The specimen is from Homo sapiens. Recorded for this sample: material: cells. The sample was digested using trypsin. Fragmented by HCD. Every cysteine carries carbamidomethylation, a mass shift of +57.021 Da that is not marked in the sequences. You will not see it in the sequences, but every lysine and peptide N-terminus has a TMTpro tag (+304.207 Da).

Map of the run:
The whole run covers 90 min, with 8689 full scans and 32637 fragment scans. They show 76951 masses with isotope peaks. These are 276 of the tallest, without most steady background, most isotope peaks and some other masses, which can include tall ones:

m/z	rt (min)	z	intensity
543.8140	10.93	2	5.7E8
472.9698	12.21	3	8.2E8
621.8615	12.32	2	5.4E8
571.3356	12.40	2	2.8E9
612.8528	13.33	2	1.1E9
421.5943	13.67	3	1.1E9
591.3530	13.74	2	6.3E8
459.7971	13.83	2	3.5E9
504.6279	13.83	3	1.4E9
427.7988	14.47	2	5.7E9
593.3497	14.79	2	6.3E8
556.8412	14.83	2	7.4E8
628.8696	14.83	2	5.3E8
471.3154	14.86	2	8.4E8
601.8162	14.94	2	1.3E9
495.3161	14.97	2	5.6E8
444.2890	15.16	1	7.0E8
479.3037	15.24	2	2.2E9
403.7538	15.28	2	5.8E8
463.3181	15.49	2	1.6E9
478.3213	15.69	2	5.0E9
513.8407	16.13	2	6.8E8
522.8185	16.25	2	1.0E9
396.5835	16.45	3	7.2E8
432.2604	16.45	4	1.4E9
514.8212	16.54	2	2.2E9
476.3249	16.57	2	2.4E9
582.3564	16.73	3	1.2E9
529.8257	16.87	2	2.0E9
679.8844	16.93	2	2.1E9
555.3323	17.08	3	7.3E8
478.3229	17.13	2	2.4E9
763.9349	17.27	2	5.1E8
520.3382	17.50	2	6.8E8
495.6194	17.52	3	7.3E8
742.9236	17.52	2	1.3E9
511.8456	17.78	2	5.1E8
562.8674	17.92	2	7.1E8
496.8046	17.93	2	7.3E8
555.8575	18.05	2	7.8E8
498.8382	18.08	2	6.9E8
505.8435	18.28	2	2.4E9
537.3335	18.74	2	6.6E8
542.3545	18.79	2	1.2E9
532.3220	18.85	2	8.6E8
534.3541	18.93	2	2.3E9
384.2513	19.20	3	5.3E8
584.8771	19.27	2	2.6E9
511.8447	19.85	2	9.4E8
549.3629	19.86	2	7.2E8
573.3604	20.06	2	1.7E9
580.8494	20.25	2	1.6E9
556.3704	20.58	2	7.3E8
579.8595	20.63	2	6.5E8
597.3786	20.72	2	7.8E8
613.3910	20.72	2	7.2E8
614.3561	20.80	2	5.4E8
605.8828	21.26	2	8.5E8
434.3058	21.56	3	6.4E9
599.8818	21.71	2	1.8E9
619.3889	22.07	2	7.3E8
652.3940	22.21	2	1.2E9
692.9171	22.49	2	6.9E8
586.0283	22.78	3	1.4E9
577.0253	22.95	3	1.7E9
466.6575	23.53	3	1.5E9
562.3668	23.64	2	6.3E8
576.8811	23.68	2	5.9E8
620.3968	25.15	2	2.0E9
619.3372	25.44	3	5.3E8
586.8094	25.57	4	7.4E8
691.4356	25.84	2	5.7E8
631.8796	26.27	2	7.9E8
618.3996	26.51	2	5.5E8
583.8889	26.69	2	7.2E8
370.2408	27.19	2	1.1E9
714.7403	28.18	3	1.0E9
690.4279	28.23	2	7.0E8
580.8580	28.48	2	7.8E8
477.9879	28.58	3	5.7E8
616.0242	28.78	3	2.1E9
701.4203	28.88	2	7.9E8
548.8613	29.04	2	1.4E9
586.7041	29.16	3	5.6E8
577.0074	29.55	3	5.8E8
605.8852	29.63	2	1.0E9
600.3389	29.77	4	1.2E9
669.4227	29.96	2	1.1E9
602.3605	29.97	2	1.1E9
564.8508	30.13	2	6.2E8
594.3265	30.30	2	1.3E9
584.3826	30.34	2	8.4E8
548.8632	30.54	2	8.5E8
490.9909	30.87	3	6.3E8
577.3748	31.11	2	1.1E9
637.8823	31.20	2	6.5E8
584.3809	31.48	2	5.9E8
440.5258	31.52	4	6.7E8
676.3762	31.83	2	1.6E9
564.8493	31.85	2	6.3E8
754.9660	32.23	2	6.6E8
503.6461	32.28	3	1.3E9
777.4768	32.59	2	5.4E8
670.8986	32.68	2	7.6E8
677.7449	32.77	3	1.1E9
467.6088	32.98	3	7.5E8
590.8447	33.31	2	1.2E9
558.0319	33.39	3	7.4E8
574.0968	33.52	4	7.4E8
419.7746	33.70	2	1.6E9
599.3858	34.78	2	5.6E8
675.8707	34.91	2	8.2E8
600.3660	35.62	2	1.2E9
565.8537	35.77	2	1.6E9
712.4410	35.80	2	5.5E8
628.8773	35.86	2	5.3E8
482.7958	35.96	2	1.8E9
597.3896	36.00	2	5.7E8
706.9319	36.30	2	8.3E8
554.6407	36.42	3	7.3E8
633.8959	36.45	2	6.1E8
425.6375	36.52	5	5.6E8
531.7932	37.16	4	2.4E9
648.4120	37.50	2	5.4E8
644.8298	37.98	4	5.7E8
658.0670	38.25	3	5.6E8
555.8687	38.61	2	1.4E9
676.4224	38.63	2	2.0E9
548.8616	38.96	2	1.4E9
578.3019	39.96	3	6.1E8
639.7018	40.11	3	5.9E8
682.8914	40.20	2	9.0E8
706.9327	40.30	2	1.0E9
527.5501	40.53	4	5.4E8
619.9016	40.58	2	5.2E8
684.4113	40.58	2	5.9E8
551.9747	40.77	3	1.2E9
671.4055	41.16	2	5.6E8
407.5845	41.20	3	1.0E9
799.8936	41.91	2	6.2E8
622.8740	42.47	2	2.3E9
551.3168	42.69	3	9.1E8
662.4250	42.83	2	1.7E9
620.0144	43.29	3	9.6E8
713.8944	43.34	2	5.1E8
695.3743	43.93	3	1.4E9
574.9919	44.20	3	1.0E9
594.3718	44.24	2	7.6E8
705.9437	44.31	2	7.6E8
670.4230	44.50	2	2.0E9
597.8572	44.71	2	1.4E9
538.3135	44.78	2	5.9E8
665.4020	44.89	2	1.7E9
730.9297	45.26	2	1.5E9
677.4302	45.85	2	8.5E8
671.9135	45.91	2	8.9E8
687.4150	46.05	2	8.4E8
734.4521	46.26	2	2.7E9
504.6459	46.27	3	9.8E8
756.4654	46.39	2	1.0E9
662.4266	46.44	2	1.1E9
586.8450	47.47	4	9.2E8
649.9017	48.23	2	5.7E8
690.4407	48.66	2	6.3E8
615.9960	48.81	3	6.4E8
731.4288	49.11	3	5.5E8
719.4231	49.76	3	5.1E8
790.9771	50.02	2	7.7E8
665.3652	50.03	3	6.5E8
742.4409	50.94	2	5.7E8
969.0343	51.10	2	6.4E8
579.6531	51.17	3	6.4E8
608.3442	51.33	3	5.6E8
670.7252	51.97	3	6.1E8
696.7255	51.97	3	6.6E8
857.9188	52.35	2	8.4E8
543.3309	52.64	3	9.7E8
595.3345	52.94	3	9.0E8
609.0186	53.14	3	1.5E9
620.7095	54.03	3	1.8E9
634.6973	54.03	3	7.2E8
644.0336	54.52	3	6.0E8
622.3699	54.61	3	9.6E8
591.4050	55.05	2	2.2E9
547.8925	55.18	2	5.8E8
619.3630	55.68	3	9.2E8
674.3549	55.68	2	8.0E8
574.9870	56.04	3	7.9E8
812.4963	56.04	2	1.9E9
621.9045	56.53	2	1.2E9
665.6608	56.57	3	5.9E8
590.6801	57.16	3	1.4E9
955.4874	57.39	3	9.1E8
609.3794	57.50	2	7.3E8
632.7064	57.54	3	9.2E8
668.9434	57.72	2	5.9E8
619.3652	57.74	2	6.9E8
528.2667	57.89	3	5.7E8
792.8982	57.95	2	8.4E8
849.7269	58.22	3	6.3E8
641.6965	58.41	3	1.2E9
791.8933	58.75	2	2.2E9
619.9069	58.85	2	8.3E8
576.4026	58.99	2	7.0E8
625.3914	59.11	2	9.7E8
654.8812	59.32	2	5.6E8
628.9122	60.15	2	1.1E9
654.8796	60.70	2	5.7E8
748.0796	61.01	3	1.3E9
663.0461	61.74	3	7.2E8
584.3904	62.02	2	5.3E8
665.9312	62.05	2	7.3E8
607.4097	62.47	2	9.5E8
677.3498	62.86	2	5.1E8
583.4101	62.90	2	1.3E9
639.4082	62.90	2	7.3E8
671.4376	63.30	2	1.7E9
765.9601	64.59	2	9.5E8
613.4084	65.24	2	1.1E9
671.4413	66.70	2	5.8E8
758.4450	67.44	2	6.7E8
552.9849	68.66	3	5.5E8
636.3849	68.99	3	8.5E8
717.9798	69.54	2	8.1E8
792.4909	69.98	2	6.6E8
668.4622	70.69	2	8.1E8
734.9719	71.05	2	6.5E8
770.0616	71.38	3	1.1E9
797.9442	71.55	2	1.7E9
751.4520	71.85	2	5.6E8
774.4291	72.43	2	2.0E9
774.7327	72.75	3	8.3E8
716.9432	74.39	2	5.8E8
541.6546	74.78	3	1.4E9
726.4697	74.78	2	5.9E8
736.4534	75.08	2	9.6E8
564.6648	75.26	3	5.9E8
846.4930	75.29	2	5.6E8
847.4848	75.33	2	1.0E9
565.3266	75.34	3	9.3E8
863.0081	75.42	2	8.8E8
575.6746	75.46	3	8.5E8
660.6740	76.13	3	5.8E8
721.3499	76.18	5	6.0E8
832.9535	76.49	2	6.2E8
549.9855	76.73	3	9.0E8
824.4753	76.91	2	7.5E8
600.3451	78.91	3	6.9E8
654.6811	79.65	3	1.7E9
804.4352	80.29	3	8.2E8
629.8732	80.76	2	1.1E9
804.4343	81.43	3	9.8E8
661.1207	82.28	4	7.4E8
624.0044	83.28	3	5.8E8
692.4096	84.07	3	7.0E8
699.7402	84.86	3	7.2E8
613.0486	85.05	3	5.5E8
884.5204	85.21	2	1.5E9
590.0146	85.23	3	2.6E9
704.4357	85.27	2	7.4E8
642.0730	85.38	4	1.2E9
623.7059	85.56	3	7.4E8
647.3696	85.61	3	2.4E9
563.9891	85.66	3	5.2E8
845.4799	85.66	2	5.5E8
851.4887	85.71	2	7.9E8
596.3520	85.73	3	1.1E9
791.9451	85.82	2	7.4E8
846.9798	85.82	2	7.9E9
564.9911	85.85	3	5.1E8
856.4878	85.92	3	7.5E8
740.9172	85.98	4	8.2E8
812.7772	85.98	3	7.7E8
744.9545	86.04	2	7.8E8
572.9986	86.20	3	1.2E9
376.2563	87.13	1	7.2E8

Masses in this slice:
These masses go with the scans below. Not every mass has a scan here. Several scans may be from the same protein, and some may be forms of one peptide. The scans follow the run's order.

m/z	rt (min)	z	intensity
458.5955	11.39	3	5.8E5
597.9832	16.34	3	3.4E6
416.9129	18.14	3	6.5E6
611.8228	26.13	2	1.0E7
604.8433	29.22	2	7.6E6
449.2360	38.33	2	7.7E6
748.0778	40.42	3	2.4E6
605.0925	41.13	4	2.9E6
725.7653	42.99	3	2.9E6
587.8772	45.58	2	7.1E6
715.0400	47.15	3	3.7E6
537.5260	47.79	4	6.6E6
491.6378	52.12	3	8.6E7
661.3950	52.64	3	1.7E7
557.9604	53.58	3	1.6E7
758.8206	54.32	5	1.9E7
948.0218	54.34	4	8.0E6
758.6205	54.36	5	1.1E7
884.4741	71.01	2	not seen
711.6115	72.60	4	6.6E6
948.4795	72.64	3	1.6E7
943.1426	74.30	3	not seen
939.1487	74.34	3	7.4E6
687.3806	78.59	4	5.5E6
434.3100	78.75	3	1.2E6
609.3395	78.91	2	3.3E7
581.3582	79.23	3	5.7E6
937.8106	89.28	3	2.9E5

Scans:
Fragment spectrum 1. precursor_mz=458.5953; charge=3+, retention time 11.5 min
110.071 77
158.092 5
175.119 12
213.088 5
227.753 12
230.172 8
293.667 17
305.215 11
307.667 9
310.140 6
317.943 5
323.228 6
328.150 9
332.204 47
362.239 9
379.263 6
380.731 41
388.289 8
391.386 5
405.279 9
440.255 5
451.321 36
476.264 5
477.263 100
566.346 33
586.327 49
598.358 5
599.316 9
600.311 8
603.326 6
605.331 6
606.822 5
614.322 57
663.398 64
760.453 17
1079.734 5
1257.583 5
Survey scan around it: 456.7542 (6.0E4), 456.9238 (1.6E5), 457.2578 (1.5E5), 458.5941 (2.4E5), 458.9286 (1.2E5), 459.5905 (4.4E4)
Labelled peaks:
- 110.07: Imm-H
- 213.09: PD internal
- 305.22: tag ion
- 307.67: b3(2+)
- 310.14: PPD internal
- 332.20: y3(2+)
- 362.24: b1
- 380.73: y4(2+)
- 440.26: y5-18(2+)
- 451.32: y1
- 477.26: b2
- 566.35: y2
- 586.33: a3
- 614.32: b3
- 663.40: y3
- 760.45: y4
Best match: GDHPPDK
Est. probability: 0.95

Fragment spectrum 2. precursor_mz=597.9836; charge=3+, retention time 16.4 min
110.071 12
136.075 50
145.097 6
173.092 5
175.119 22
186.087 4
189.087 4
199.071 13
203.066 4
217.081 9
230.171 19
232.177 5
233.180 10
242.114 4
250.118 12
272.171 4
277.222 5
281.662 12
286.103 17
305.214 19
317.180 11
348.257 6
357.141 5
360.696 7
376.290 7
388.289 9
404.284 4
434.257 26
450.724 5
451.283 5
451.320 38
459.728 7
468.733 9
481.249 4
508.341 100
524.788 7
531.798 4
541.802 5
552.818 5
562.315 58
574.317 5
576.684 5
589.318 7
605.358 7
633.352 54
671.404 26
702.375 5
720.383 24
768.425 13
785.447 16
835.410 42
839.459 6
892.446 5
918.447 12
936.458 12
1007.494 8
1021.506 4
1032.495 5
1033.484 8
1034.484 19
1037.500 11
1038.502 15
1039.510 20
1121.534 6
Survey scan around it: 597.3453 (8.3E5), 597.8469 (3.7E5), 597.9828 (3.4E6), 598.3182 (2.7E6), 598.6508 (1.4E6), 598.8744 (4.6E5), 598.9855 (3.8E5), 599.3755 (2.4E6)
Labelled peaks:
- 136.08: Imm-Y
- 145.10: TA-28 internal
- 173.09: TA internal
- 186.09: AN internal
- 189.09: DT-28 internal
- 199.07: DT-18 internal
- 203.07: SD internal
- 217.08: DT internal
- 305.21: tag ion
- 434.26: b1
- 451.32: y1
- 508.34: y2
- 562.32: b2
- 605.36: a3
- 633.35: b3
- 671.40: y3
- 702.38: b4-18
- 720.38: b4
- 768.43: y4-17
- 785.45: y4
- 835.41: b5
- 839.46: y5-17
- 918.45: b6-18
- 936.46: b6
- 1007.49: b7
- 1121.53: b8
Best match: EQASDTANYGK
Est. probability: 0.99

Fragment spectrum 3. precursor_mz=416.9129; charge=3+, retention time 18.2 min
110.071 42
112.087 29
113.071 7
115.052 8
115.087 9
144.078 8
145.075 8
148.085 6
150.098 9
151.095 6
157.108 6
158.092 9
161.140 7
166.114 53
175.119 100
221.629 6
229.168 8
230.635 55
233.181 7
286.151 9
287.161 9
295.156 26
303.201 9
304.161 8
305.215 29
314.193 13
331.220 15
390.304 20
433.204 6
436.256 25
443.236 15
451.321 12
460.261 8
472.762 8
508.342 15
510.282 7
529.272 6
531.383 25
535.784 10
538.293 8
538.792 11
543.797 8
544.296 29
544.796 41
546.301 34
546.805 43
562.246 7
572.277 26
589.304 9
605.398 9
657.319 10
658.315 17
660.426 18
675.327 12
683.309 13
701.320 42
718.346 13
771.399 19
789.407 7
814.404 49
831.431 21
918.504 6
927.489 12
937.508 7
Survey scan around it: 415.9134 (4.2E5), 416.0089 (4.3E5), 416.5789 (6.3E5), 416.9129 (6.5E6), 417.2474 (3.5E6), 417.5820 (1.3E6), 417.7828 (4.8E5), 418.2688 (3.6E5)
Labelled peaks:
- 112.09: Imm-R-17
- 157.11: y1-18
- 158.09: y1-17
- 166.11: y2(2+)
- 175.12: y1
- 221.63: y3-18(2+)
- 230.64: y3(2+)
- 286.15: y4-18(2+)
- 295.16: y4(2+)
- 305.22: tag ion
- 314.19: y2-17
- 331.22: y2
- 390.30: a1
- 443.24: y3-17
- 460.26: y3
- 531.38: b2
- 572.28: y4-17
- 589.30: y4
- 660.43: b3
- 701.32: y5-17
- 718.35: y5
- 814.40: y6-17
- 831.43: y6
- 918.50: b5
Best match: LLEEERR
Est. probability: 0.99

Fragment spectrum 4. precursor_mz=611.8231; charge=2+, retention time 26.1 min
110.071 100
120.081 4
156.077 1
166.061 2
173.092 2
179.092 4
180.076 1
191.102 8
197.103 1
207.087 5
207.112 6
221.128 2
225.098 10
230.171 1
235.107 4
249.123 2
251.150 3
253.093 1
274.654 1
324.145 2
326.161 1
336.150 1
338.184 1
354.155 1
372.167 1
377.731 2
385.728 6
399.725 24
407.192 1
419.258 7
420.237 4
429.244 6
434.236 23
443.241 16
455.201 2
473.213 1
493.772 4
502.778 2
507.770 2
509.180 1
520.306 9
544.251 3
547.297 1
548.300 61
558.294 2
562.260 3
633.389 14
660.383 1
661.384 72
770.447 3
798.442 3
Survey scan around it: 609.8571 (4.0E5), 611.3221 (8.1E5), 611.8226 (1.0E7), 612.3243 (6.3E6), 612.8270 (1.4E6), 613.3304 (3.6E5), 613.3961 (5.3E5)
Labelled peaks:
- 110.07: Imm-H
- 120.08: Imm-F
- 173.09: y2-18
- 191.10: y2
- 197.10: HS-28 internal
- 207.09: HS-18 internal
- 207.11: SF-28 internal
- 221.13: FT-28 internal
- 225.10: HS internal
- 235.11: SF internal
- 249.12: FT internal
- 251.15: IH internal
- 338.18: IHS internal
- 354.16: HSF-18 internal
- 372.17: HSF internal
- 399.73: b4(2+)
- 407.19: y4-18
- 419.26: b1
- 434.24: b5-18(2+)
- 443.24: b5(2+)
- 473.21: HSFT internal
- 507.77: b6-18(2+)
- 520.31: a2
- 544.25: y5-18
- 548.30: b2
- 558.29: b7-18(2+)
- 562.26: y5
- 633.39: a3
- 661.38: b3
- 770.45: a4
- 798.44: b4
Best match: NEIHSFTA
Est. probability: 0.95

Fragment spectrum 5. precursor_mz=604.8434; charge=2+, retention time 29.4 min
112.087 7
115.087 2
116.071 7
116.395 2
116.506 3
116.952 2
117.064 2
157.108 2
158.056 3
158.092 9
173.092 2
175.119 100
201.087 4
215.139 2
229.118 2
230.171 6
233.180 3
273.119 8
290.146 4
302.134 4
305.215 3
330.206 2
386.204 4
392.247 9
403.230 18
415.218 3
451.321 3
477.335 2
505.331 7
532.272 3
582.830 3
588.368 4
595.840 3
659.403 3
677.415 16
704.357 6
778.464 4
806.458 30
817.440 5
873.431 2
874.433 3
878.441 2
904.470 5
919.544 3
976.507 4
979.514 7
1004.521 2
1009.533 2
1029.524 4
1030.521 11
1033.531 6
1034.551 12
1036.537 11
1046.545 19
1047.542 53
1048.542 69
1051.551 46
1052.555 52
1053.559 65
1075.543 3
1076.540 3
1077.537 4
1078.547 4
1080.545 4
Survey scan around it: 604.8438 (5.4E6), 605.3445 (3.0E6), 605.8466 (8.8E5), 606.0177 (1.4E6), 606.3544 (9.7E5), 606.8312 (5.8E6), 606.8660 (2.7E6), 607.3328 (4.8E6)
Labelled peaks:
- 112.09: Imm-R-17
- 157.11: y1-18
- 158.09: y1-17
- 175.12: y1
- 273.12: y2-17
- 290.15: y2
- 302.13: TAE internal
- 305.22: tag ion
- 386.20: y3-17
- 392.25: b1
- 403.23: y3
- 415.22: LTAE internal
- 477.34: a2
- 505.33: b2
- 532.27: y4
- 588.37: b3-18
- 595.84: parent-18(2+)
- 659.40: b4-18
- 677.42: b4
- 704.36: y6
- 778.46: a5
- 806.46: b5
- 817.44: y7
- 919.54: b6
Best match: SLTAEIDR
Est. probability: 0.99

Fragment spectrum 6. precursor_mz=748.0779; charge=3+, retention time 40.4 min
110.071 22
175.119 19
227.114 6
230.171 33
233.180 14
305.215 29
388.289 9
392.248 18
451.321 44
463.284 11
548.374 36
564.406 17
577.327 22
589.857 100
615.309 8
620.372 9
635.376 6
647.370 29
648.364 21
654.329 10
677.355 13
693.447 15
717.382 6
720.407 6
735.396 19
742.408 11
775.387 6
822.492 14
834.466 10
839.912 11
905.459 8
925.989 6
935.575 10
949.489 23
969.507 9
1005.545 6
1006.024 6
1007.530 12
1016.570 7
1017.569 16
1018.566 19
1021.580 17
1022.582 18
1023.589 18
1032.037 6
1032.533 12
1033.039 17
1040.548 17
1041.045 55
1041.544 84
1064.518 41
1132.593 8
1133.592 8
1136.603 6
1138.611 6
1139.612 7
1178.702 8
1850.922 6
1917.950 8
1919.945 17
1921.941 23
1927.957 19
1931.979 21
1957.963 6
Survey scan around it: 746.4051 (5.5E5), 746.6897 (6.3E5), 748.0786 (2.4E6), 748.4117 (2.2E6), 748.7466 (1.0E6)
Labelled peaks:
- 305.22: tag ion
- 392.25: b1
- 451.32: y1
- 463.28: b2
- 564.41: y2
- 577.33: b3
- 589.86: y7(2+)
- 620.37: a4
- 647.37: y8(2+)
- 648.36: b4
- 654.33: b10(2+)
- 693.45: y3
- 717.38: b5-18
- 735.40: b5
- 742.41: parent-17(3+)
- 775.39: b12(2+)
- 822.49: y4
- 834.47: b6
- 839.91: b13(2+)
- 925.99: y14(2+)
- 935.58: y5
- 949.49: b7
- 1064.52: b8
- 1178.70: y7
Best match: SANASVDDSRLEELK
Est. probability: 0.99

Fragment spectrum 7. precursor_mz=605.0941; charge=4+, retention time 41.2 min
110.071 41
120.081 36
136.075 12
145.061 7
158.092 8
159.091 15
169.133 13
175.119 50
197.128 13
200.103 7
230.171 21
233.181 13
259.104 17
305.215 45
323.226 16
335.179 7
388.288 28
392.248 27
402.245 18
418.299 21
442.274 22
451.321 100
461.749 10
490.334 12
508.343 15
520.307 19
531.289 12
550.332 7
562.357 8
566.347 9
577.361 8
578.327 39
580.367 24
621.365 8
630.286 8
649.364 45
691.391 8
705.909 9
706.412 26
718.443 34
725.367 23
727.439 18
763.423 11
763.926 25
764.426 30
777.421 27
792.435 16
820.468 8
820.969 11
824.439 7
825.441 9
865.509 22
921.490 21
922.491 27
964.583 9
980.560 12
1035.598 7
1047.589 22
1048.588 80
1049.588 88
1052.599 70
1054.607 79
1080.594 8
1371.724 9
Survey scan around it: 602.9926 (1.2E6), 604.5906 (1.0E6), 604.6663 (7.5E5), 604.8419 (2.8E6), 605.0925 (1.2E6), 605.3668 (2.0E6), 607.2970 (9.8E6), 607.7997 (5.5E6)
Labelled peaks:
- 110.07: Imm-H
- 158.09: y1-17
- 159.09: Imm-W
- 175.12: y1
- 305.22: tag ion
- 392.25: b1
- 402.25: y4
- 531.29: y5
- 550.33: a2
- 578.33: b2
- 621.37: a3
- 649.36: b3
- 705.91: y11(2+)
- 706.41: y11(2+) iso1
- 718.44: LN[Deamidated]GK internal
- 725.37: y7
- 763.42: y12(2+)
- 763.93: y12(2+) iso1
- 764.43: y12(2+) iso2
- 777.42: b4
- 824.44: y8
- 825.44: y8 iso1
- 921.49: y9
- 922.49: y9 iso1
Best match: SWAQLN[Deamidated]GKPVGHEGGLR via the M+2 peak
Est. probability: 0.90

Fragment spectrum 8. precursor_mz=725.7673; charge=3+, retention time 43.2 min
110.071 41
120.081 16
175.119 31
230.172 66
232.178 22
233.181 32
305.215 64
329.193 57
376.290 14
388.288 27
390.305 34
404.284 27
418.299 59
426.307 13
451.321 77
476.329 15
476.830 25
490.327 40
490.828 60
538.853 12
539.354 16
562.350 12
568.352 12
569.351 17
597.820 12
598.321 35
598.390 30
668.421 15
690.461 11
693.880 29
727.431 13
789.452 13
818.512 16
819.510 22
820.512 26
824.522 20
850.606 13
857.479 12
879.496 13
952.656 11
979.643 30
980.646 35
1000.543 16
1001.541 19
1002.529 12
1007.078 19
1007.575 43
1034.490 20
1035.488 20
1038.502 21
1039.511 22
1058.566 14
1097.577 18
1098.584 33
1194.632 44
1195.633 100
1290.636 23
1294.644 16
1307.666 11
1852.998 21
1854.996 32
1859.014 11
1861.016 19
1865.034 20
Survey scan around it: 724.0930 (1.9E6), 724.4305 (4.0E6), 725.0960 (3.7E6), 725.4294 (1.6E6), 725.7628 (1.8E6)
Labelled peaks:
- 120.08: Imm-F
- 305.22: tag ion
- 390.31: a1
- 418.30: b1
- 451.32: y1
- 490.33: b3(2+)
- 490.83: b3(2+) iso1
- 538.85: b4(2+)
- 539.35: b4(2+) iso1
- 597.82: y8(2+)
- 598.32: y8(2+) iso1
- 598.39: y2
- 727.43: y3
- 850.61: b2
- 979.64: b3
- 980.65: b3 iso1
- 1097.58: y7
- 1098.58: y7 iso1
- 1194.63: y8
- 1195.63: y8 iso1
Best match: IKEPPGSEEFK via the M+2 peak
Est. probability: 0.99

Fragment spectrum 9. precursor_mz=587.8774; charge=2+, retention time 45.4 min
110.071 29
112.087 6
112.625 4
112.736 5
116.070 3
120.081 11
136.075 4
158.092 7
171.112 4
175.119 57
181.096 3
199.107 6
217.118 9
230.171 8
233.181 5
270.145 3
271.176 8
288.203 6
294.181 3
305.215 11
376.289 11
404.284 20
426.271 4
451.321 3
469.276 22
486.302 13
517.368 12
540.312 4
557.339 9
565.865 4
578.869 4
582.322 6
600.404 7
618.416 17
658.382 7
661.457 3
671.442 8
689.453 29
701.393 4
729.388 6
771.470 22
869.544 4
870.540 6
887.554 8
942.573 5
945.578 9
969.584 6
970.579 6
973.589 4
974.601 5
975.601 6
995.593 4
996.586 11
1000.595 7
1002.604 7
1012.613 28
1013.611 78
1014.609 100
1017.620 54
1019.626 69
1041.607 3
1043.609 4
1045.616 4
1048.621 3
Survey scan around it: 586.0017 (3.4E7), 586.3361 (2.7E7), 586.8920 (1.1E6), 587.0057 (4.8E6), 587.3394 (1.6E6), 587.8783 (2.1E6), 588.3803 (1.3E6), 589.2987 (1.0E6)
Labelled peaks:
- 112.09: Imm-R-17
- 158.09: y1-17
- 175.12: y1
- 270.15: TAP internal
- 271.18: y2-17
- 288.20: y2
- 305.22: tag ion
- 376.29: a1
- 404.28: b1
- 469.28: y4-17
- 486.30: y4
- 517.37: b2
- 540.31: y5-17
- 557.34: y5
- 578.87: parent-18(2+)
- 600.40: b3-18
- 618.42: b3
- 658.38: y6
- 661.46: a4
- 671.44: b4-18
- 689.45: b4
- 771.47: y7
- 869.54: b6-18
- 887.55: b6
Best match: VLTAPTLR
Est. probability: 0.99

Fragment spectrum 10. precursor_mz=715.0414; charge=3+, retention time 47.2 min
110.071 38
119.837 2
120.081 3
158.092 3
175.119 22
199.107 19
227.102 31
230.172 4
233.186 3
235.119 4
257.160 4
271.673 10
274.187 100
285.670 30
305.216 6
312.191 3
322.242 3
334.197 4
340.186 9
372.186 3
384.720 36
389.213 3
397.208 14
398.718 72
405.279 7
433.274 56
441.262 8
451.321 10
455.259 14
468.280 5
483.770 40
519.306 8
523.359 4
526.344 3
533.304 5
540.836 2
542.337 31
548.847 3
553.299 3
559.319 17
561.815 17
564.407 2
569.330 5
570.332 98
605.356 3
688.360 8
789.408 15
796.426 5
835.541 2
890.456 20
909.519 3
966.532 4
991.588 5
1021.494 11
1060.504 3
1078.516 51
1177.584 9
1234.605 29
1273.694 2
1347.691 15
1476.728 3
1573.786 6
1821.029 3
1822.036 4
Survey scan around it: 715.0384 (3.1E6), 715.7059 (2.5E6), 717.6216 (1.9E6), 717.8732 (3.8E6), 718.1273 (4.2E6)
Labelled peaks:
- 110.07: Imm-H
- 158.09: y1-17
- 175.12: y1
- 199.11: PE-28 internal
- 227.10: PE internal
- 235.12: HP internal
- 257.16: y2-17
- 274.19: y2
- 285.67: b2(2+)
- 305.22: tag ion
- 334.20: b3(2+)
- 340.19: PEL internal
- 372.19: y3-17
- 389.21: y3
- 397.21: PELG internal
- 398.72: b4(2+)
- 405.28: a1
- 433.27: b1
- 455.26: b5(2+)
- 483.77: b6(2+)
- 533.30: b7(2+)
- 542.34: a2
- 553.30: b2-17
- 559.32: y5
- 561.82: b8(2+)
- 570.33: b2
- 688.36: y6
- 789.41: y7
- 796.43: b4
- 890.46: y8
- 909.52: b5
- 966.53: b6
- 1021.49: y9
- 1060.50: y10-18
- 1078.52: y10
- 1177.58: y11
- 1234.61: y12
- 1347.69: y13
- 1476.73: y14
- 1573.79: y15
Best match: QHPELGVGMTTEGIDVR
Est. probability: 0.99

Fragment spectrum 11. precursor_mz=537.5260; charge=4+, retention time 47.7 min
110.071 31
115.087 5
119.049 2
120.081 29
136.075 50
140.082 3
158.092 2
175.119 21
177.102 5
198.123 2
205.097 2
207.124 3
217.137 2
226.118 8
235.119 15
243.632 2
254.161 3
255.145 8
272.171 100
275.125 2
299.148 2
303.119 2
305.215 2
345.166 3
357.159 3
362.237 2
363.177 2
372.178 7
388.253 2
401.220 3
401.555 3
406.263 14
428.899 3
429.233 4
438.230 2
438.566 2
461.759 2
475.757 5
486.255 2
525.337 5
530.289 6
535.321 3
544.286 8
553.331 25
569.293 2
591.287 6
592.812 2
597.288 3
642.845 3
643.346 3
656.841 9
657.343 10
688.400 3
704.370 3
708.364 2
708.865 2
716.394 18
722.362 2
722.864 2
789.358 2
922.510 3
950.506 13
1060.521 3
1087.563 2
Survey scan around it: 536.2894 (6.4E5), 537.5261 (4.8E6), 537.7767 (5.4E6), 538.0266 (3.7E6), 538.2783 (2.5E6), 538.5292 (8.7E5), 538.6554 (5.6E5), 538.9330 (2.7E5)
Labelled peaks:
- 110.07: Imm-H
- 120.08: Imm-F
- 136.08: Imm-Y
- 158.09: y1-17
- 175.12: y1
- 177.10: GF-28 internal
- 198.12: PQ-28 internal
- 205.10: GF internal
- 207.12: PH-28 internal
- 226.12: PQ internal
- 235.12: PH internal
- 254.16: y2-18
- 255.15: y2-17
- 272.17: y2
- 275.13: HH internal
- 305.22: tag ion
- 357.16: PQM internal
- 363.18: HPQ internal
- 372.18: PHH internal
- 406.26: b1
- 438.23: b8(3+)
- 438.57: b8(3+) iso1
- 475.76: b5(2+)
- 525.34: a2
- 535.32: b2-18
- 544.29: b6(2+)
- 553.33: b2
- 591.29: y5
- 592.81: b7(2+)
- 597.29: PHHPQ internal
- 656.84: b8(2+)
- 657.34: b8(2+) iso1
- 688.40: a3
- 704.37: y6
- 716.39: b3
- 722.36: b9(2+)
- 722.86: b9(2+) iso1
- 922.51: a5
- 950.51: b5
- 1060.52: y9
- 1087.56: b6
Best match: TFYPHHPQMLGFDPR
Est. probability: 0.99

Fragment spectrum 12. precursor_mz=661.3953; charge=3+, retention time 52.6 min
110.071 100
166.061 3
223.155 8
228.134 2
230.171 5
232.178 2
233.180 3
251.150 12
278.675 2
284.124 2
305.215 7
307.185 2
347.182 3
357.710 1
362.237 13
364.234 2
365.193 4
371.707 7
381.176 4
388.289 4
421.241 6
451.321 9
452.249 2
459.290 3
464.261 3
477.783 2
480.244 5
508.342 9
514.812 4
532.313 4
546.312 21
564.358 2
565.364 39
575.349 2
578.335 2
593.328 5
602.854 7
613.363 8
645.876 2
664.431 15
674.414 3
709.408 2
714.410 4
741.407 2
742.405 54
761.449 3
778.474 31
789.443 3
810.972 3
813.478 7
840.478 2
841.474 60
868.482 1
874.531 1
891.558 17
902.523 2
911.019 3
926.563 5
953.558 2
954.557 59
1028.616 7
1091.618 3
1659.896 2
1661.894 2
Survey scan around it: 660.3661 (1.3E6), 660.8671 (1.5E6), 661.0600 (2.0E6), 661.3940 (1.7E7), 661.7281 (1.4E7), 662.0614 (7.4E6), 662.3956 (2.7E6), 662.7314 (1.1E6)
Labelled peaks:
- 110.07: Imm-H
- 223.16: IH-28 internal
- 228.13: LN internal
- 251.15: IH internal
- 284.12: PGE internal
- 305.22: tag ion
- 362.24: b1
- 364.23: IHL internal
- 365.19: HLN internal
- 381.18: PPGE internal
- 451.32: y1
- 459.29: b2
- 464.26: HLNV internal
- 480.24: PPGEV internal
- 508.34: y2
- 514.81: y7(2+)
- 546.31: b8(2+)
- 565.36: y3
- 593.33: PPGEVI internal
- 602.85: b9(2+)
- 613.36: b4
- 664.43: y4
- 709.41: b11(2+)
- 714.41: a5
- 742.41: b5
- 761.45: y5-17
- 778.47: y5
- 810.97: y13(2+)
- 813.48: a6
- 841.47: b6
- 874.53: y6-17
- 891.56: y6
- 926.56: a7
- 954.56: b7
- 1028.62: y7
- 1091.62: b8
Best match: GPPGEVIHLNVGGK
Est. probability: 0.99

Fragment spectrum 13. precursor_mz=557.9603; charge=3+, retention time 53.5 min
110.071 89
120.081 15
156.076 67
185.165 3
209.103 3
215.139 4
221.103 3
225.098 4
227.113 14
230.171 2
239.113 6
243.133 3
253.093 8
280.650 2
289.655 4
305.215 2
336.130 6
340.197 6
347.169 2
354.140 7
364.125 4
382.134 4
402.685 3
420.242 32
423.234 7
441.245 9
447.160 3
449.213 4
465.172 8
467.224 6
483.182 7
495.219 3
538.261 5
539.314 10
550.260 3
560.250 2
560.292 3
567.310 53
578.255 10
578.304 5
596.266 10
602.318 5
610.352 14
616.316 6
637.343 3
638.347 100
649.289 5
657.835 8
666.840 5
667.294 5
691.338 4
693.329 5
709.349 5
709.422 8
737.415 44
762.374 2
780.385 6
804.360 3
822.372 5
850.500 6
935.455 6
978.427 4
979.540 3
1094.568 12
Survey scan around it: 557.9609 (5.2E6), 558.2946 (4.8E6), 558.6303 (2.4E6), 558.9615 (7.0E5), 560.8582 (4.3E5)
Labelled peaks:
- 110.07: Imm-H
- 120.08: Imm-F
- 156.08: y1
- 209.10: y2-18
- 215.14: TL internal
- 221.10: HT-18 internal
- 225.10: DH-28 internal
- 227.11: y2
- 239.11: HT internal
- 243.13: LE internal
- 253.09: DH internal
- 280.65: y5-18(2+)
- 289.66: y5(2+)
- 305.22: tag ion
- 336.13: DHT-18 internal
- 340.20: y3
- 347.17: y6(2+)
- 354.14: DHT internal
- 364.13: EDH-18 internal
- 382.13: EDH internal
- 402.69: y7-18(2+)
- 420.24: b1
- 423.23: y4-18
- 441.25: y4
- 467.22: DHTL internal
- 483.18: EDHT internal
- 495.22: LEDH internal
- 539.31: a2
- 560.29: y5-18
- 567.31: b2
- 578.30: y5
- 610.35: a3
- 616.32: b8(2+)
- 638.35: b3
- 657.84: b9-18(2+)
- 666.84: b9(2+)
- 693.33: y6
- 709.42: a4
- 737.42: b4
- 804.36: y7-18
- 822.37: y7
- 850.50: b5
- 935.46: y8
- 979.54: b6
- 1094.57: b7
Best match: DFAVLEDHTLAH
Est. probability: 0.99

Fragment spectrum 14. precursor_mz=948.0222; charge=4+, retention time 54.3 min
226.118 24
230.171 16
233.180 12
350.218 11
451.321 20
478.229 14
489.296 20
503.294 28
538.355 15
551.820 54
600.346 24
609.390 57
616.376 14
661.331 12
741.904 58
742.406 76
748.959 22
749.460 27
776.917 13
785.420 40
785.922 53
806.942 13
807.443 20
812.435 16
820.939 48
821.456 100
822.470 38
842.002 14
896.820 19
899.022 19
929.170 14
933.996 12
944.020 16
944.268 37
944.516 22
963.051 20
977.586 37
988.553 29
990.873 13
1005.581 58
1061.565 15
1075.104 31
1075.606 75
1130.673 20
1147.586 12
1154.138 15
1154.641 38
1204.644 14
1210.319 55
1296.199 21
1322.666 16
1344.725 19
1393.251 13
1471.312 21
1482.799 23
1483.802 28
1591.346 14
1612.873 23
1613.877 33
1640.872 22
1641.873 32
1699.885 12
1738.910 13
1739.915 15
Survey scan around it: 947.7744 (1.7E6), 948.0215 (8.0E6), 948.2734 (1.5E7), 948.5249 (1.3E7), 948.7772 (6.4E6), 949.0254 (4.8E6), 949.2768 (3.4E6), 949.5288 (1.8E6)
Labelled peaks:
- 226.12: PQ internal
- 451.32: y1
- 478.23: PPPAD internal
- 503.29: b7(2+)
- 538.36: y2
- 551.82: b8(2+)
- 600.35: b9(2+)
- 609.39: y3
- 616.38: b3-17
- 741.90: b12(2+)
- 742.41: b12(2+) iso1
- 748.96: y11(2+)
- 749.46: y11(2+) iso1
- 785.42: b13(2+)
- 785.92: b13(2+) iso1
- 820.94: b14(2+)
- 977.59: a7
- 988.55: b7-17
- 1005.58: b7
- 1075.10: y17(2+)
- 1075.61: y17(2+) iso1
- 1130.67: y8
- 1154.14: y19(2+)
- 1154.64: y19(2+) iso1
- 1482.80: b12
- 1483.80: b12 iso1
- 1612.87: a14
- 1613.88: a14 iso1
- 1640.87: b14
- 1641.87: b14 iso1
Best match: TARPFGAPPPADSAPQQNGQPLRPLVPDASK
Est. probability: 0.90

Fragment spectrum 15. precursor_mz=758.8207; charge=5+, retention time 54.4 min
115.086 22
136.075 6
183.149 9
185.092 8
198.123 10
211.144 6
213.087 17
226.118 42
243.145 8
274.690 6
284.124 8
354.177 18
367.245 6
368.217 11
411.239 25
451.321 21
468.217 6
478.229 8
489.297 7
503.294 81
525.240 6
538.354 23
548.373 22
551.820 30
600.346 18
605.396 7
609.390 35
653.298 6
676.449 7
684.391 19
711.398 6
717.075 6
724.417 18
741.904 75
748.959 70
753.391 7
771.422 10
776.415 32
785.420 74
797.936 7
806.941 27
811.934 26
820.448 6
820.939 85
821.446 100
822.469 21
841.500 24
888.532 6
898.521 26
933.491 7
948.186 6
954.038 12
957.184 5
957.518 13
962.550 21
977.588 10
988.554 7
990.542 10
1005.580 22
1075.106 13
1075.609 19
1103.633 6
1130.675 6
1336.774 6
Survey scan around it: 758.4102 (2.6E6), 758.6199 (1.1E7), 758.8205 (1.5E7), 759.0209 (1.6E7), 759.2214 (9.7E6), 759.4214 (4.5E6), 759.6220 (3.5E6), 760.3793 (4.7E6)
Labelled peaks:
- 183.15: PL-28 internal
- 185.09: PD-28 internal
- 198.12: PQ-28 internal
- 211.14: PL internal
- 213.09: PD internal
- 226.12: PQ internal
- 284.12: PAD internal
- 354.18: PQQ internal
- 367.25: PLR internal
- 411.24: y5(2+)
- 451.32: y1
- 468.22: PQQN internal
- 478.23: PPPAD internal
- 503.29: b7(2+)
- 525.24: PQQNG internal
- 538.35: y2
- 551.82: b8(2+)
- 600.35: b9(2+)
- 609.39: y3
- 653.30: PQQNGQ internal
- 676.45: PLRPLV internal
- 684.39: b11(2+)
- 717.08: y17(3+)
- 724.42: y4
- 741.90: b12(2+)
- 748.96: y11(2+)
- 776.42: b13-18(2+)
- 785.42: b13(2+)
- 811.93: b14-18(2+)
- 820.94: b14(2+)
- 821.45: b14(2+) iso1
- 841.50: y13(2+)
- 898.52: y14(2+)
- 933.49: b16(2+)
- 954.04: y15-17(2+)
- 957.18: b25(3+)
- 957.52: b25(3+) iso1
- 962.55: y15(2+)
- 977.59: a7
- 988.55: b7-17
- 1005.58: b7
- 1075.11: y17(2+)
- 1075.61: y17(2+) iso1
- 1130.68: y8
Best match: TARPFGAPPPADSAPQQNGQPLRPLVPDASK via the M+1 peak
Est. probability: 0.99

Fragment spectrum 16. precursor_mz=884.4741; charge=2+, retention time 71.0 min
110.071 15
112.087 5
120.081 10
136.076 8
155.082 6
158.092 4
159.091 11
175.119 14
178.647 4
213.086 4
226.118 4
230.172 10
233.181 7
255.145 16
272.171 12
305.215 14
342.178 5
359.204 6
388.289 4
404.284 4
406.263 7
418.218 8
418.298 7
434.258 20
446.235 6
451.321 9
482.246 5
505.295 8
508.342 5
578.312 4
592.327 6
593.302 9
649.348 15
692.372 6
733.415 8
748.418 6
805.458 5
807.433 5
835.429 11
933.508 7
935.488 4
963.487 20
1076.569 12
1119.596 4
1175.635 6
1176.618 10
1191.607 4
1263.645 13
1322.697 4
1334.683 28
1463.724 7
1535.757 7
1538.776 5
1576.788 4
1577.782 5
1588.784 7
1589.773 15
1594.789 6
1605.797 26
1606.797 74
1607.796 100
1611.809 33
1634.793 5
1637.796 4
Labelled peaks:
- 112.09: Imm-R-17
- 120.08: Imm-F
- 158.09: y1-17
- 159.09: Imm-W
- 175.12: y1
- 255.15: y2-17
- 272.17: y2
- 305.22: tag ion
- 342.18: y3-17
- 359.20: y3
- 406.26: a1
- 434.26: b1
- 446.24: y4
- 505.30: b2
- 592.33: b3
- 593.30: y5
- 649.35: b4
- 692.37: y6
- 805.46: y7
- 807.43: a5
- 835.43: b5
- 933.51: y8
- 935.49: a6
- 963.49: b6
- 1076.57: b7
- 1119.60: y9
- 1175.64: b8
- 1176.62: y10
- 1263.65: y11
- 1322.70: b9
- 1334.68: y12
- 1576.79: b12-17
- 1577.78: b12-17 iso1
Best match: EASGWQLVFSSPR
Est. probability: 0.99

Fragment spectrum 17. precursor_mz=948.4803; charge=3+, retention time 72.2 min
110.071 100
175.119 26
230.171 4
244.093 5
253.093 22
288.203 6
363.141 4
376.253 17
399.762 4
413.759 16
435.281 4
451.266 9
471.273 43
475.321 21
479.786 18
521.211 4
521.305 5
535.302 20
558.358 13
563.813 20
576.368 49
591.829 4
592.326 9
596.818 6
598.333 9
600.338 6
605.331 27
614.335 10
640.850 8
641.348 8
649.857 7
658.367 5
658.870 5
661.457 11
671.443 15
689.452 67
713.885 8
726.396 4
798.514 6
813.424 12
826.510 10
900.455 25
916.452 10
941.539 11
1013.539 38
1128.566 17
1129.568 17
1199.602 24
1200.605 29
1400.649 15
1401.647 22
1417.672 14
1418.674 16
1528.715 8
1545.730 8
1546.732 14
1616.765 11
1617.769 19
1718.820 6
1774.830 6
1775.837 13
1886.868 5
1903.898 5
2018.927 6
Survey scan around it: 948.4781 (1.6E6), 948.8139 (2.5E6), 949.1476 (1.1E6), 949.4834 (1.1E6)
Labelled peaks:
- 110.07: Imm-H
- 175.12: y1
- 244.09: DQ internal
- 253.09: HD internal
- 288.20: y2
- 376.25: b1
- 413.76: b5(2+)
- 451.27: y3
- 471.27: b6(2+)
- 475.32: b2
- 535.30: b7(2+)
- 558.36: b3-18
- 563.81: b8(2+)
- 576.37: b3
- 598.33: y4
- 605.33: b9-18(2+)
- 614.34: b9(2+)
- 640.85: b10-18(2+)
- 641.35: b10-17(2+)
- 649.86: b10(2+)
- 661.46: a4
- 671.44: b4-18
- 689.45: b4
- 713.89: b11(2+)
- 726.40: y5
- 798.51: a5
- 813.42: y6
- 826.51: b5
- 900.46: y7
- 941.54: b6
- 1013.54: y8
- 1128.57: y9
- 1129.57: y9 iso1
- 1199.60: y10
- 1200.61: y10 iso1
- 1400.65: y11-17
- 1401.65: y11-17 iso1
- 1417.67: y11
- 1418.67: y11 iso1
- 1528.72: y12-17
- 1545.73: y12
- 1546.73: y12 iso1
- 1616.77: y13
- 1617.77: y13 iso1
- 1774.83: y15
Best match: AVTLHDQGTAQW[Dioxidation]ADLSSQFYLR
Est. probability: 0.90

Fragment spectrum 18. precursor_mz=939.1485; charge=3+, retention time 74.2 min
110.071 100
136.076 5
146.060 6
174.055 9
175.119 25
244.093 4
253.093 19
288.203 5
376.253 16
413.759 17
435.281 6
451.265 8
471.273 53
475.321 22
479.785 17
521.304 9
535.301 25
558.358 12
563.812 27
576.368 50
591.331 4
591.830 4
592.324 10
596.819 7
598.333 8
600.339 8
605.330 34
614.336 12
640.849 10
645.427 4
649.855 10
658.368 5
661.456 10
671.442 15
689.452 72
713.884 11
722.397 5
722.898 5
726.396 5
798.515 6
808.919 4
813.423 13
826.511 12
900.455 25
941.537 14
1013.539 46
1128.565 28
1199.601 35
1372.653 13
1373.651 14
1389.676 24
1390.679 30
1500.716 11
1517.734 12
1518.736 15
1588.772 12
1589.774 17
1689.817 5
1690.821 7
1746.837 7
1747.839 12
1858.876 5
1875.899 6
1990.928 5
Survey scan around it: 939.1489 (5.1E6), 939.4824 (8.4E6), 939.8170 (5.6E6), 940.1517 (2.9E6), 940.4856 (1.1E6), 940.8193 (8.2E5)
Against scan 17, this peptide measures about 28.00 Da lighter. The peaks in common include that scan's y3, y4, y5, y6, y7, y8, y9 and y10. Moved by the same mass: that scan's y11 to 1389.68, y12 to 1517.73, y13 to 1588.77, y15 to 1746.84.
Labelled peaks:
- 110.07: Imm-H
- 136.08: Imm-Y
- 175.12: y1
- 244.09: DQ internal
- 253.09: HD internal
- 288.20: y2
- 376.25: b1
- 413.76: b5(2+)
- 451.27: y3
- 471.27: b6(2+)
- 475.32: b2
- 535.30: b7(2+)
- 558.36: b3-18
- 563.81: b8(2+)
- 576.37: b3
- 598.33: y4
- 605.33: b9-18(2+)
- 614.34: b9(2+)
- 640.85: b10-18(2+)
- 649.86: b10(2+)
- 661.46: a4
- 671.44: b4-18
- 689.45: b4
- 713.88: b11(2+)
- 726.40: y5
- 798.52: a5
- 808.92: b12(2+)
- 813.42: y6
- 826.51: b5
- 900.46: y7
- 941.54: b6
- 1013.54: y8
- 1128.57: y9
- 1199.60: y10
- 1372.65: y11-17
- 1373.65: y11-17 iso1
- 1389.68: y11
- 1390.68: y11 iso1
- 1500.72: y12-17
- 1517.73: y12
- 1518.74: y12 iso1
- 1588.77: y13
- 1589.77: y13 iso1
- 1689.82: y14
- 1690.82: y14 iso1
- 1746.84: y15
- 1747.84: y15 iso1
Best match: AVTLHDQGTAQW[Trp->Kynurenin]ADLSSQFYLR
Est. probability: 0.90

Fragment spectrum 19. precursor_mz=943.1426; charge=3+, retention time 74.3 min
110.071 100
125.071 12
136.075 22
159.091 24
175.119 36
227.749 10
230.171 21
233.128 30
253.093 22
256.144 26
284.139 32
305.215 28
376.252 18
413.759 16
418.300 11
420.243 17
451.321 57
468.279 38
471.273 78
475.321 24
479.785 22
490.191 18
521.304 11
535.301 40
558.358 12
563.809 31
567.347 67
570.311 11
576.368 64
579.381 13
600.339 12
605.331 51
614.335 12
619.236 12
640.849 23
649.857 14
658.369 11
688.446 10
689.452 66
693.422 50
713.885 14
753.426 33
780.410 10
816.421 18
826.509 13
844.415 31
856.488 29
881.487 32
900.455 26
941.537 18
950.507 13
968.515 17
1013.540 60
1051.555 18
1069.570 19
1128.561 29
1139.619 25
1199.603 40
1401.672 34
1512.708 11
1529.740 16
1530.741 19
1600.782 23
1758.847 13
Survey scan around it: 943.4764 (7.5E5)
Against scan 18, this peptide measures about 11.98 Da heavier. Recurring here: that scan's b9(2+), b10(2+), b11(2+), y1, y7, y8, y9 and y10. Shifted by that mass: scan 18's y11 to 1401.67, y12 to 1529.74, y13 to 1600.78, y15 to 1758.85.
Labelled peaks:
- 110.07: Imm-H
- 136.08: Imm-Y
- 159.09: Imm-W
- 175.12: y1
- 253.09: HD internal
- 305.22: tag ion
- 376.25: b1
- 413.76: b5(2+)
- 471.27: b6(2+)
- 475.32: b2
- 535.30: b7(2+)
- 558.36: b3-18
- 563.81: b8(2+)
- 576.37: b3
- 605.33: b9-18(2+)
- 614.34: b9(2+)
- 640.85: b10-18(2+)
- 649.86: b10(2+)
- 689.45: b4
- 713.89: b11(2+)
- 826.51: b5
- 900.46: y7
- 941.54: b6
- 1013.54: y8
- 1128.56: y9
- 1199.60: y10
- 1401.67: y11
- 1512.71: y12-17
- 1529.74: y12
- 1530.74: y12 iso1
- 1600.78: y13
- 1758.85: y15
Best match: AVTLHDQGTAQW[Oxidation]ADLSSQFYLR
Est. probability: 0.90

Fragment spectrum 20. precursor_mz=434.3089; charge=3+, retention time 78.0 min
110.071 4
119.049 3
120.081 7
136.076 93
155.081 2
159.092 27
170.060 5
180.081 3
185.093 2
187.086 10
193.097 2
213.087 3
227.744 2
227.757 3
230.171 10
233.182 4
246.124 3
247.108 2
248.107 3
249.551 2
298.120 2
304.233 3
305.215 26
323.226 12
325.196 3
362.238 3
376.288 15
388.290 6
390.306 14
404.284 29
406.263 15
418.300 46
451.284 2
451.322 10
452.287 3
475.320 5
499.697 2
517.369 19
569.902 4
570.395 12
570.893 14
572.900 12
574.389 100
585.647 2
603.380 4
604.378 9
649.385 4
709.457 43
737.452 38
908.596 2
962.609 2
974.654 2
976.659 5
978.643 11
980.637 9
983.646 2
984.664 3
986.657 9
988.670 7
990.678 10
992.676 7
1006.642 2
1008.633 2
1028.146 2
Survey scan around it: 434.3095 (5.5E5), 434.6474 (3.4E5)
Labelled peaks: no ion series assigned
Best match: unidentified

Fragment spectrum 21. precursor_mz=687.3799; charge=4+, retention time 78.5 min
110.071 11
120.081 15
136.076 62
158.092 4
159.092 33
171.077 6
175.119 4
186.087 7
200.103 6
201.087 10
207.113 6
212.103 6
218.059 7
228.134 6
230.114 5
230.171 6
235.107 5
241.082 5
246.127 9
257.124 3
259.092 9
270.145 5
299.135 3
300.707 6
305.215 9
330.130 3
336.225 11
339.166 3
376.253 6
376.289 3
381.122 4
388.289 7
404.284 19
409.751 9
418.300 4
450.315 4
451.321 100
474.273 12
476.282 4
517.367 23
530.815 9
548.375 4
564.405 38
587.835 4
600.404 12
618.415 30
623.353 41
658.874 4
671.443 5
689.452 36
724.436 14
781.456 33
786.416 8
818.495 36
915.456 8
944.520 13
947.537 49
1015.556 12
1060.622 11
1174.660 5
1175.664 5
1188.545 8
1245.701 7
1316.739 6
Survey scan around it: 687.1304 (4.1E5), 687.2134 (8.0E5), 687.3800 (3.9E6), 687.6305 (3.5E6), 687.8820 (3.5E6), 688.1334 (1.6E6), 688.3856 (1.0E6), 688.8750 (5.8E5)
Labelled peaks:
- 136.08: Imm-Y
- 158.09: NA-28 internal
- 186.09: NA internal
- 200.10: AQ internal
- 201.09: AE internal
- 207.11: AY-28 internal
- 212.10: QT-18 internal
- 218.06: GC internal
- 228.13: LN internal
- 230.11: QT internal
- 235.11: AY internal
- 241.08: EE-18 internal
- 257.12: NAA internal
- 259.09: EE internal
- 305.22: tag ion
- 330.13: AEE internal
- 376.29: a1
- 381.12: YGC internal
- 404.28: b1
- 451.32: y1
- 517.37: b2
- 564.41: y2
- 600.40: b3-18
- 618.42: b3
- 671.44: b4-18
- 689.45: b4
- 724.44: y3
- 781.46: y4
- 818.50: b5
- 944.52: y5
- 947.54: b6
- 1015.56: y6
- 1060.62: b7
- 1174.66: b8
- 1175.66: b8 iso1
- 1245.70: b9
- 1316.74: b10
Best match: VLTAEELNAAQTSVAYGCIK
Est. probability: 0.99

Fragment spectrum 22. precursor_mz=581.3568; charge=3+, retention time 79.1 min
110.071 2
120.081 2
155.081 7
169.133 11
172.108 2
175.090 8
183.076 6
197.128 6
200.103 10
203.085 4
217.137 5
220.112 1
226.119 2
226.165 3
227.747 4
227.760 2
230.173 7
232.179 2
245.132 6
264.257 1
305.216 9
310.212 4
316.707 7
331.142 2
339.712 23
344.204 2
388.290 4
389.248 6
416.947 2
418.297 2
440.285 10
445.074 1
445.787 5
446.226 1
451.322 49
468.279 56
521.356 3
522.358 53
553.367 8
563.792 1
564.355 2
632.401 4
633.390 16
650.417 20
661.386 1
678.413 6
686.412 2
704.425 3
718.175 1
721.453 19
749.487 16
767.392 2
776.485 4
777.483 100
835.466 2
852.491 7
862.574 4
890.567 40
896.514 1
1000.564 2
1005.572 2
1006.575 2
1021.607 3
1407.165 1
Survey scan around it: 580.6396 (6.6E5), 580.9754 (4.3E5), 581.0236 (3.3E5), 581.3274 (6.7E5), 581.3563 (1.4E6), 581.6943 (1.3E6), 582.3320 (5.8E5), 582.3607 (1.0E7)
Labelled peaks:
- 169.13: PV-28 internal
- 172.11: AQ-28 internal
- 175.09: MA-28 internal
- 197.13: PV internal
- 200.10: AQ internal
- 203.09: MA internal
- 217.14: LM-28 internal
- 226.17: y1(2+)
- 245.13: LM internal
- 305.22: tag ion
- 310.21: IPV internal
- 331.14: MAQ internal
- 440.29: a1
- 451.32: y1
- 468.28: b1
- 522.36: y2
- 553.37: a2
- 632.40: y3-18
- 633.39: y3-17
- 650.42: y3
- 678.41: b3
- 704.43: y4-17
- 721.45: y4
- 749.49: a4
- 777.48: b4
- 835.47: y5-17
- 852.49: y5
- 862.57: a5
- 890.57: b5
- 1021.61: b6
Best match: YIPVLMAQAK
Est. probability: 0.99

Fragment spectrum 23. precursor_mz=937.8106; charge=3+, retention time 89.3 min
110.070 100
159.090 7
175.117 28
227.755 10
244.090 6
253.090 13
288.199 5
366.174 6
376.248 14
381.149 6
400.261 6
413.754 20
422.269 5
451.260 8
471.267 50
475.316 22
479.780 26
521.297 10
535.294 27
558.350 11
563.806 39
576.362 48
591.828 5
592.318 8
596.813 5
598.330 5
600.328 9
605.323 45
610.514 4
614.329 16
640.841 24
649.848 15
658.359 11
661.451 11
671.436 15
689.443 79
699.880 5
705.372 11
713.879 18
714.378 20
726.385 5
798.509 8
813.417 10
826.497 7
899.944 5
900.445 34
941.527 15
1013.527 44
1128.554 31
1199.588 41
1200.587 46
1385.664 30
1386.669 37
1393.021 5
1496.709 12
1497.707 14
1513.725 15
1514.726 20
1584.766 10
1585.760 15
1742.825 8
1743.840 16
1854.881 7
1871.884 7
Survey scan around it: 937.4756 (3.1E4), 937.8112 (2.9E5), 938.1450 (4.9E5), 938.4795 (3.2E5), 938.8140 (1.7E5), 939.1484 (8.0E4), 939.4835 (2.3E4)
Relative to scan 18, the neutral mass is about 4.01 Da lighter. The peaks in common include scan 18's y3, y4, y5, y6, y7, y8, y9 and y10. Shifted by that mass: scan 18's y11 to 1385.66, y12 to 1513.73, y13 to 1584.77, y15 to 1742.83.
Labelled peaks:
- 110.07: Imm-H
- 159.09: Imm-W
- 175.12: y1
- 244.09: DQ internal
- 253.09: HD internal
- 288.20: y2
- 366.17: LHD internal
- 376.25: b1
- 381.15: HDQ internal
- 413.75: b5(2+)
- 451.26: y3
- 471.27: b6(2+)
- 475.32: b2
- 535.29: b7(2+)
- 558.35: b3-18
- 563.81: b8(2+)
- 576.36: b3
- 598.33: y4
- 605.32: b9-18(2+)
- 614.33: b9(2+)
- 640.84: b10-18(2+)
- 649.85: b10(2+)
- 661.45: a4
- 671.44: b4-18
- 689.44: b4
- 705.37: b11-17(2+)
- 713.88: b11(2+)
- 714.38: b11(2+) iso1
- 726.39: y5
- 798.51: a5
- 813.42: y6
- 826.50: b5
- 899.94: b14(2+)
- 900.45: y7
- 941.53: b6
- 1013.53: y8
- 1128.55: y9
- 1199.59: y10
- 1200.59: y10 iso1
- 1385.66: y11
- 1386.67: y11 iso1
- 1496.71: y12-17
- 1497.71: y12-17 iso1
- 1513.73: y12
- 1514.73: y12 iso1
- 1584.77: y13
- 1585.76: y13 iso1
- 1742.83: y15
- 1743.84: y15 iso1
Best match: AVTLHDQGTAQWADLSSQFYLR
Est. probability: 0.90

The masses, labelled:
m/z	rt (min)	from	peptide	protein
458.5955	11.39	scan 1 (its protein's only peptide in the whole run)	GDHPPDK	MCM3AP (rests on one peptide)
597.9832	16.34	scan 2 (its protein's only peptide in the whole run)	EQASDTANYGK	SMG6 (rests on one peptide)
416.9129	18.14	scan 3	LLEEERR	PRRC2B (or a close relative)
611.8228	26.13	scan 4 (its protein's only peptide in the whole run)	NEIHSFTA	CYB5R4 (rests on one peptide)
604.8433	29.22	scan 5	SLTAEIDR	RARS1
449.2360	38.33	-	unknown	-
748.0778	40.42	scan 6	SANASVDDSRLEELK	UBA1
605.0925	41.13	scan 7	SWAQLN[Deamidated]GKPVGHEGGLR via the M+2 peak	PRRC2B
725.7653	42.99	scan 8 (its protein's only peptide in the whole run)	IKEPPGSEEFK via the M+2 peak	SMG6 (rests on one peptide)
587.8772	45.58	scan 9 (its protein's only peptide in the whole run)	VLTAPTLR	YDJC (rests on one peptide)
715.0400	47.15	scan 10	QHPELGVGMTTEGIDVR	IFT70B
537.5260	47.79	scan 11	TFYPHHPQMLGFDPR	PRRC2B
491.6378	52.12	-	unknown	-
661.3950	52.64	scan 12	GPPGEVIHLNVGGK	SHKBP1
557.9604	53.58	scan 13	DFAVLEDHTLAH	CCDC50
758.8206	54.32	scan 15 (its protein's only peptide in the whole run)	TARPFGAPPPADSAPQQNGQPLRPLVPDASK via the M+1 peak	PDLIM7 (rests on one peptide)
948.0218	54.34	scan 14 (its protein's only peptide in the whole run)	TARPFGAPPPADSAPQQNGQPLRPLVPDASK	PDLIM7 (rests on one peptide)
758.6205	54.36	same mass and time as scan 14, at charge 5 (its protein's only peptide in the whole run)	TARPFGAPPPADSAPQQNGQPLRPLVPDASK	PDLIM7 (rests on one peptide)
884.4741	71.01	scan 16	EASGWQLVFSSPR	SHKBP1
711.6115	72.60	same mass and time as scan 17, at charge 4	AVTLHDQGTAQW[Dioxidation]ADLSSQFYLR	UBA1
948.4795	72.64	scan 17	AVTLHDQGTAQW[Dioxidation]ADLSSQFYLR	UBA1
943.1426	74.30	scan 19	AVTLHDQGTAQW[Oxidation]ADLSSQFYLR	UBA1
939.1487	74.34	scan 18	AVTLHDQGTAQW[Trp->Kynurenin]ADLSSQFYLR	UBA1
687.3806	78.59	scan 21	VLTAEELNAAQTSVAYGCIK	RARS1
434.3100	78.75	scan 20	unknown	-
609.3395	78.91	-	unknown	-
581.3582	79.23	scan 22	YIPVLMAQAK	IFT70B (or a close relative)
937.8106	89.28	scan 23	AVTLHDQGTAQWADLSSQFYLR	UBA1

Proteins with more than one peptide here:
- Scans 2 and 8: 2 peptides of Telomerase-binding protein EST1A (SMG6, Q86US8). These scans cover residues 65-75 and 740-750 of its 1419 residues.
- Scans 3, 7 and 11: 3 peptides of Protein PRRC2B (PRRC2B, Q5JSZ5). These scans cover residues 143-159, 659-673 and 1573-1579 of its 2229 residues. 1 of the peptides could also come from a close relative.
- Scans 5 and 21: 2 peptides of Arginine--tRNA ligase, cytoplasmic (RARS1, P54136). These scans cover residues 21-28 and 485-504 of its 660 residues.
- Scans 6, 17, 18, 19 and 23: 2 peptides of Ubiquitin-like modifier-activating enzyme 1 (UBA1, P22314). These scans cover residues 98-119 and 816-830 of its 1058 residues.
- Scans 10 and 22: 2 peptides of Intraflagellar transport protein 70B (IFT70B, Q8N4P2). These scans cover residues 221-237 and 423-432 of its 665 residues. 1 of the peptides could also come from a close relative.
- Scans 12 and 16: 2 peptides of SH3KBP1-binding protein 1 (SHKBP1, Q8TBC3). These scans cover residues 15-28 and 221-233 of its 707 residues.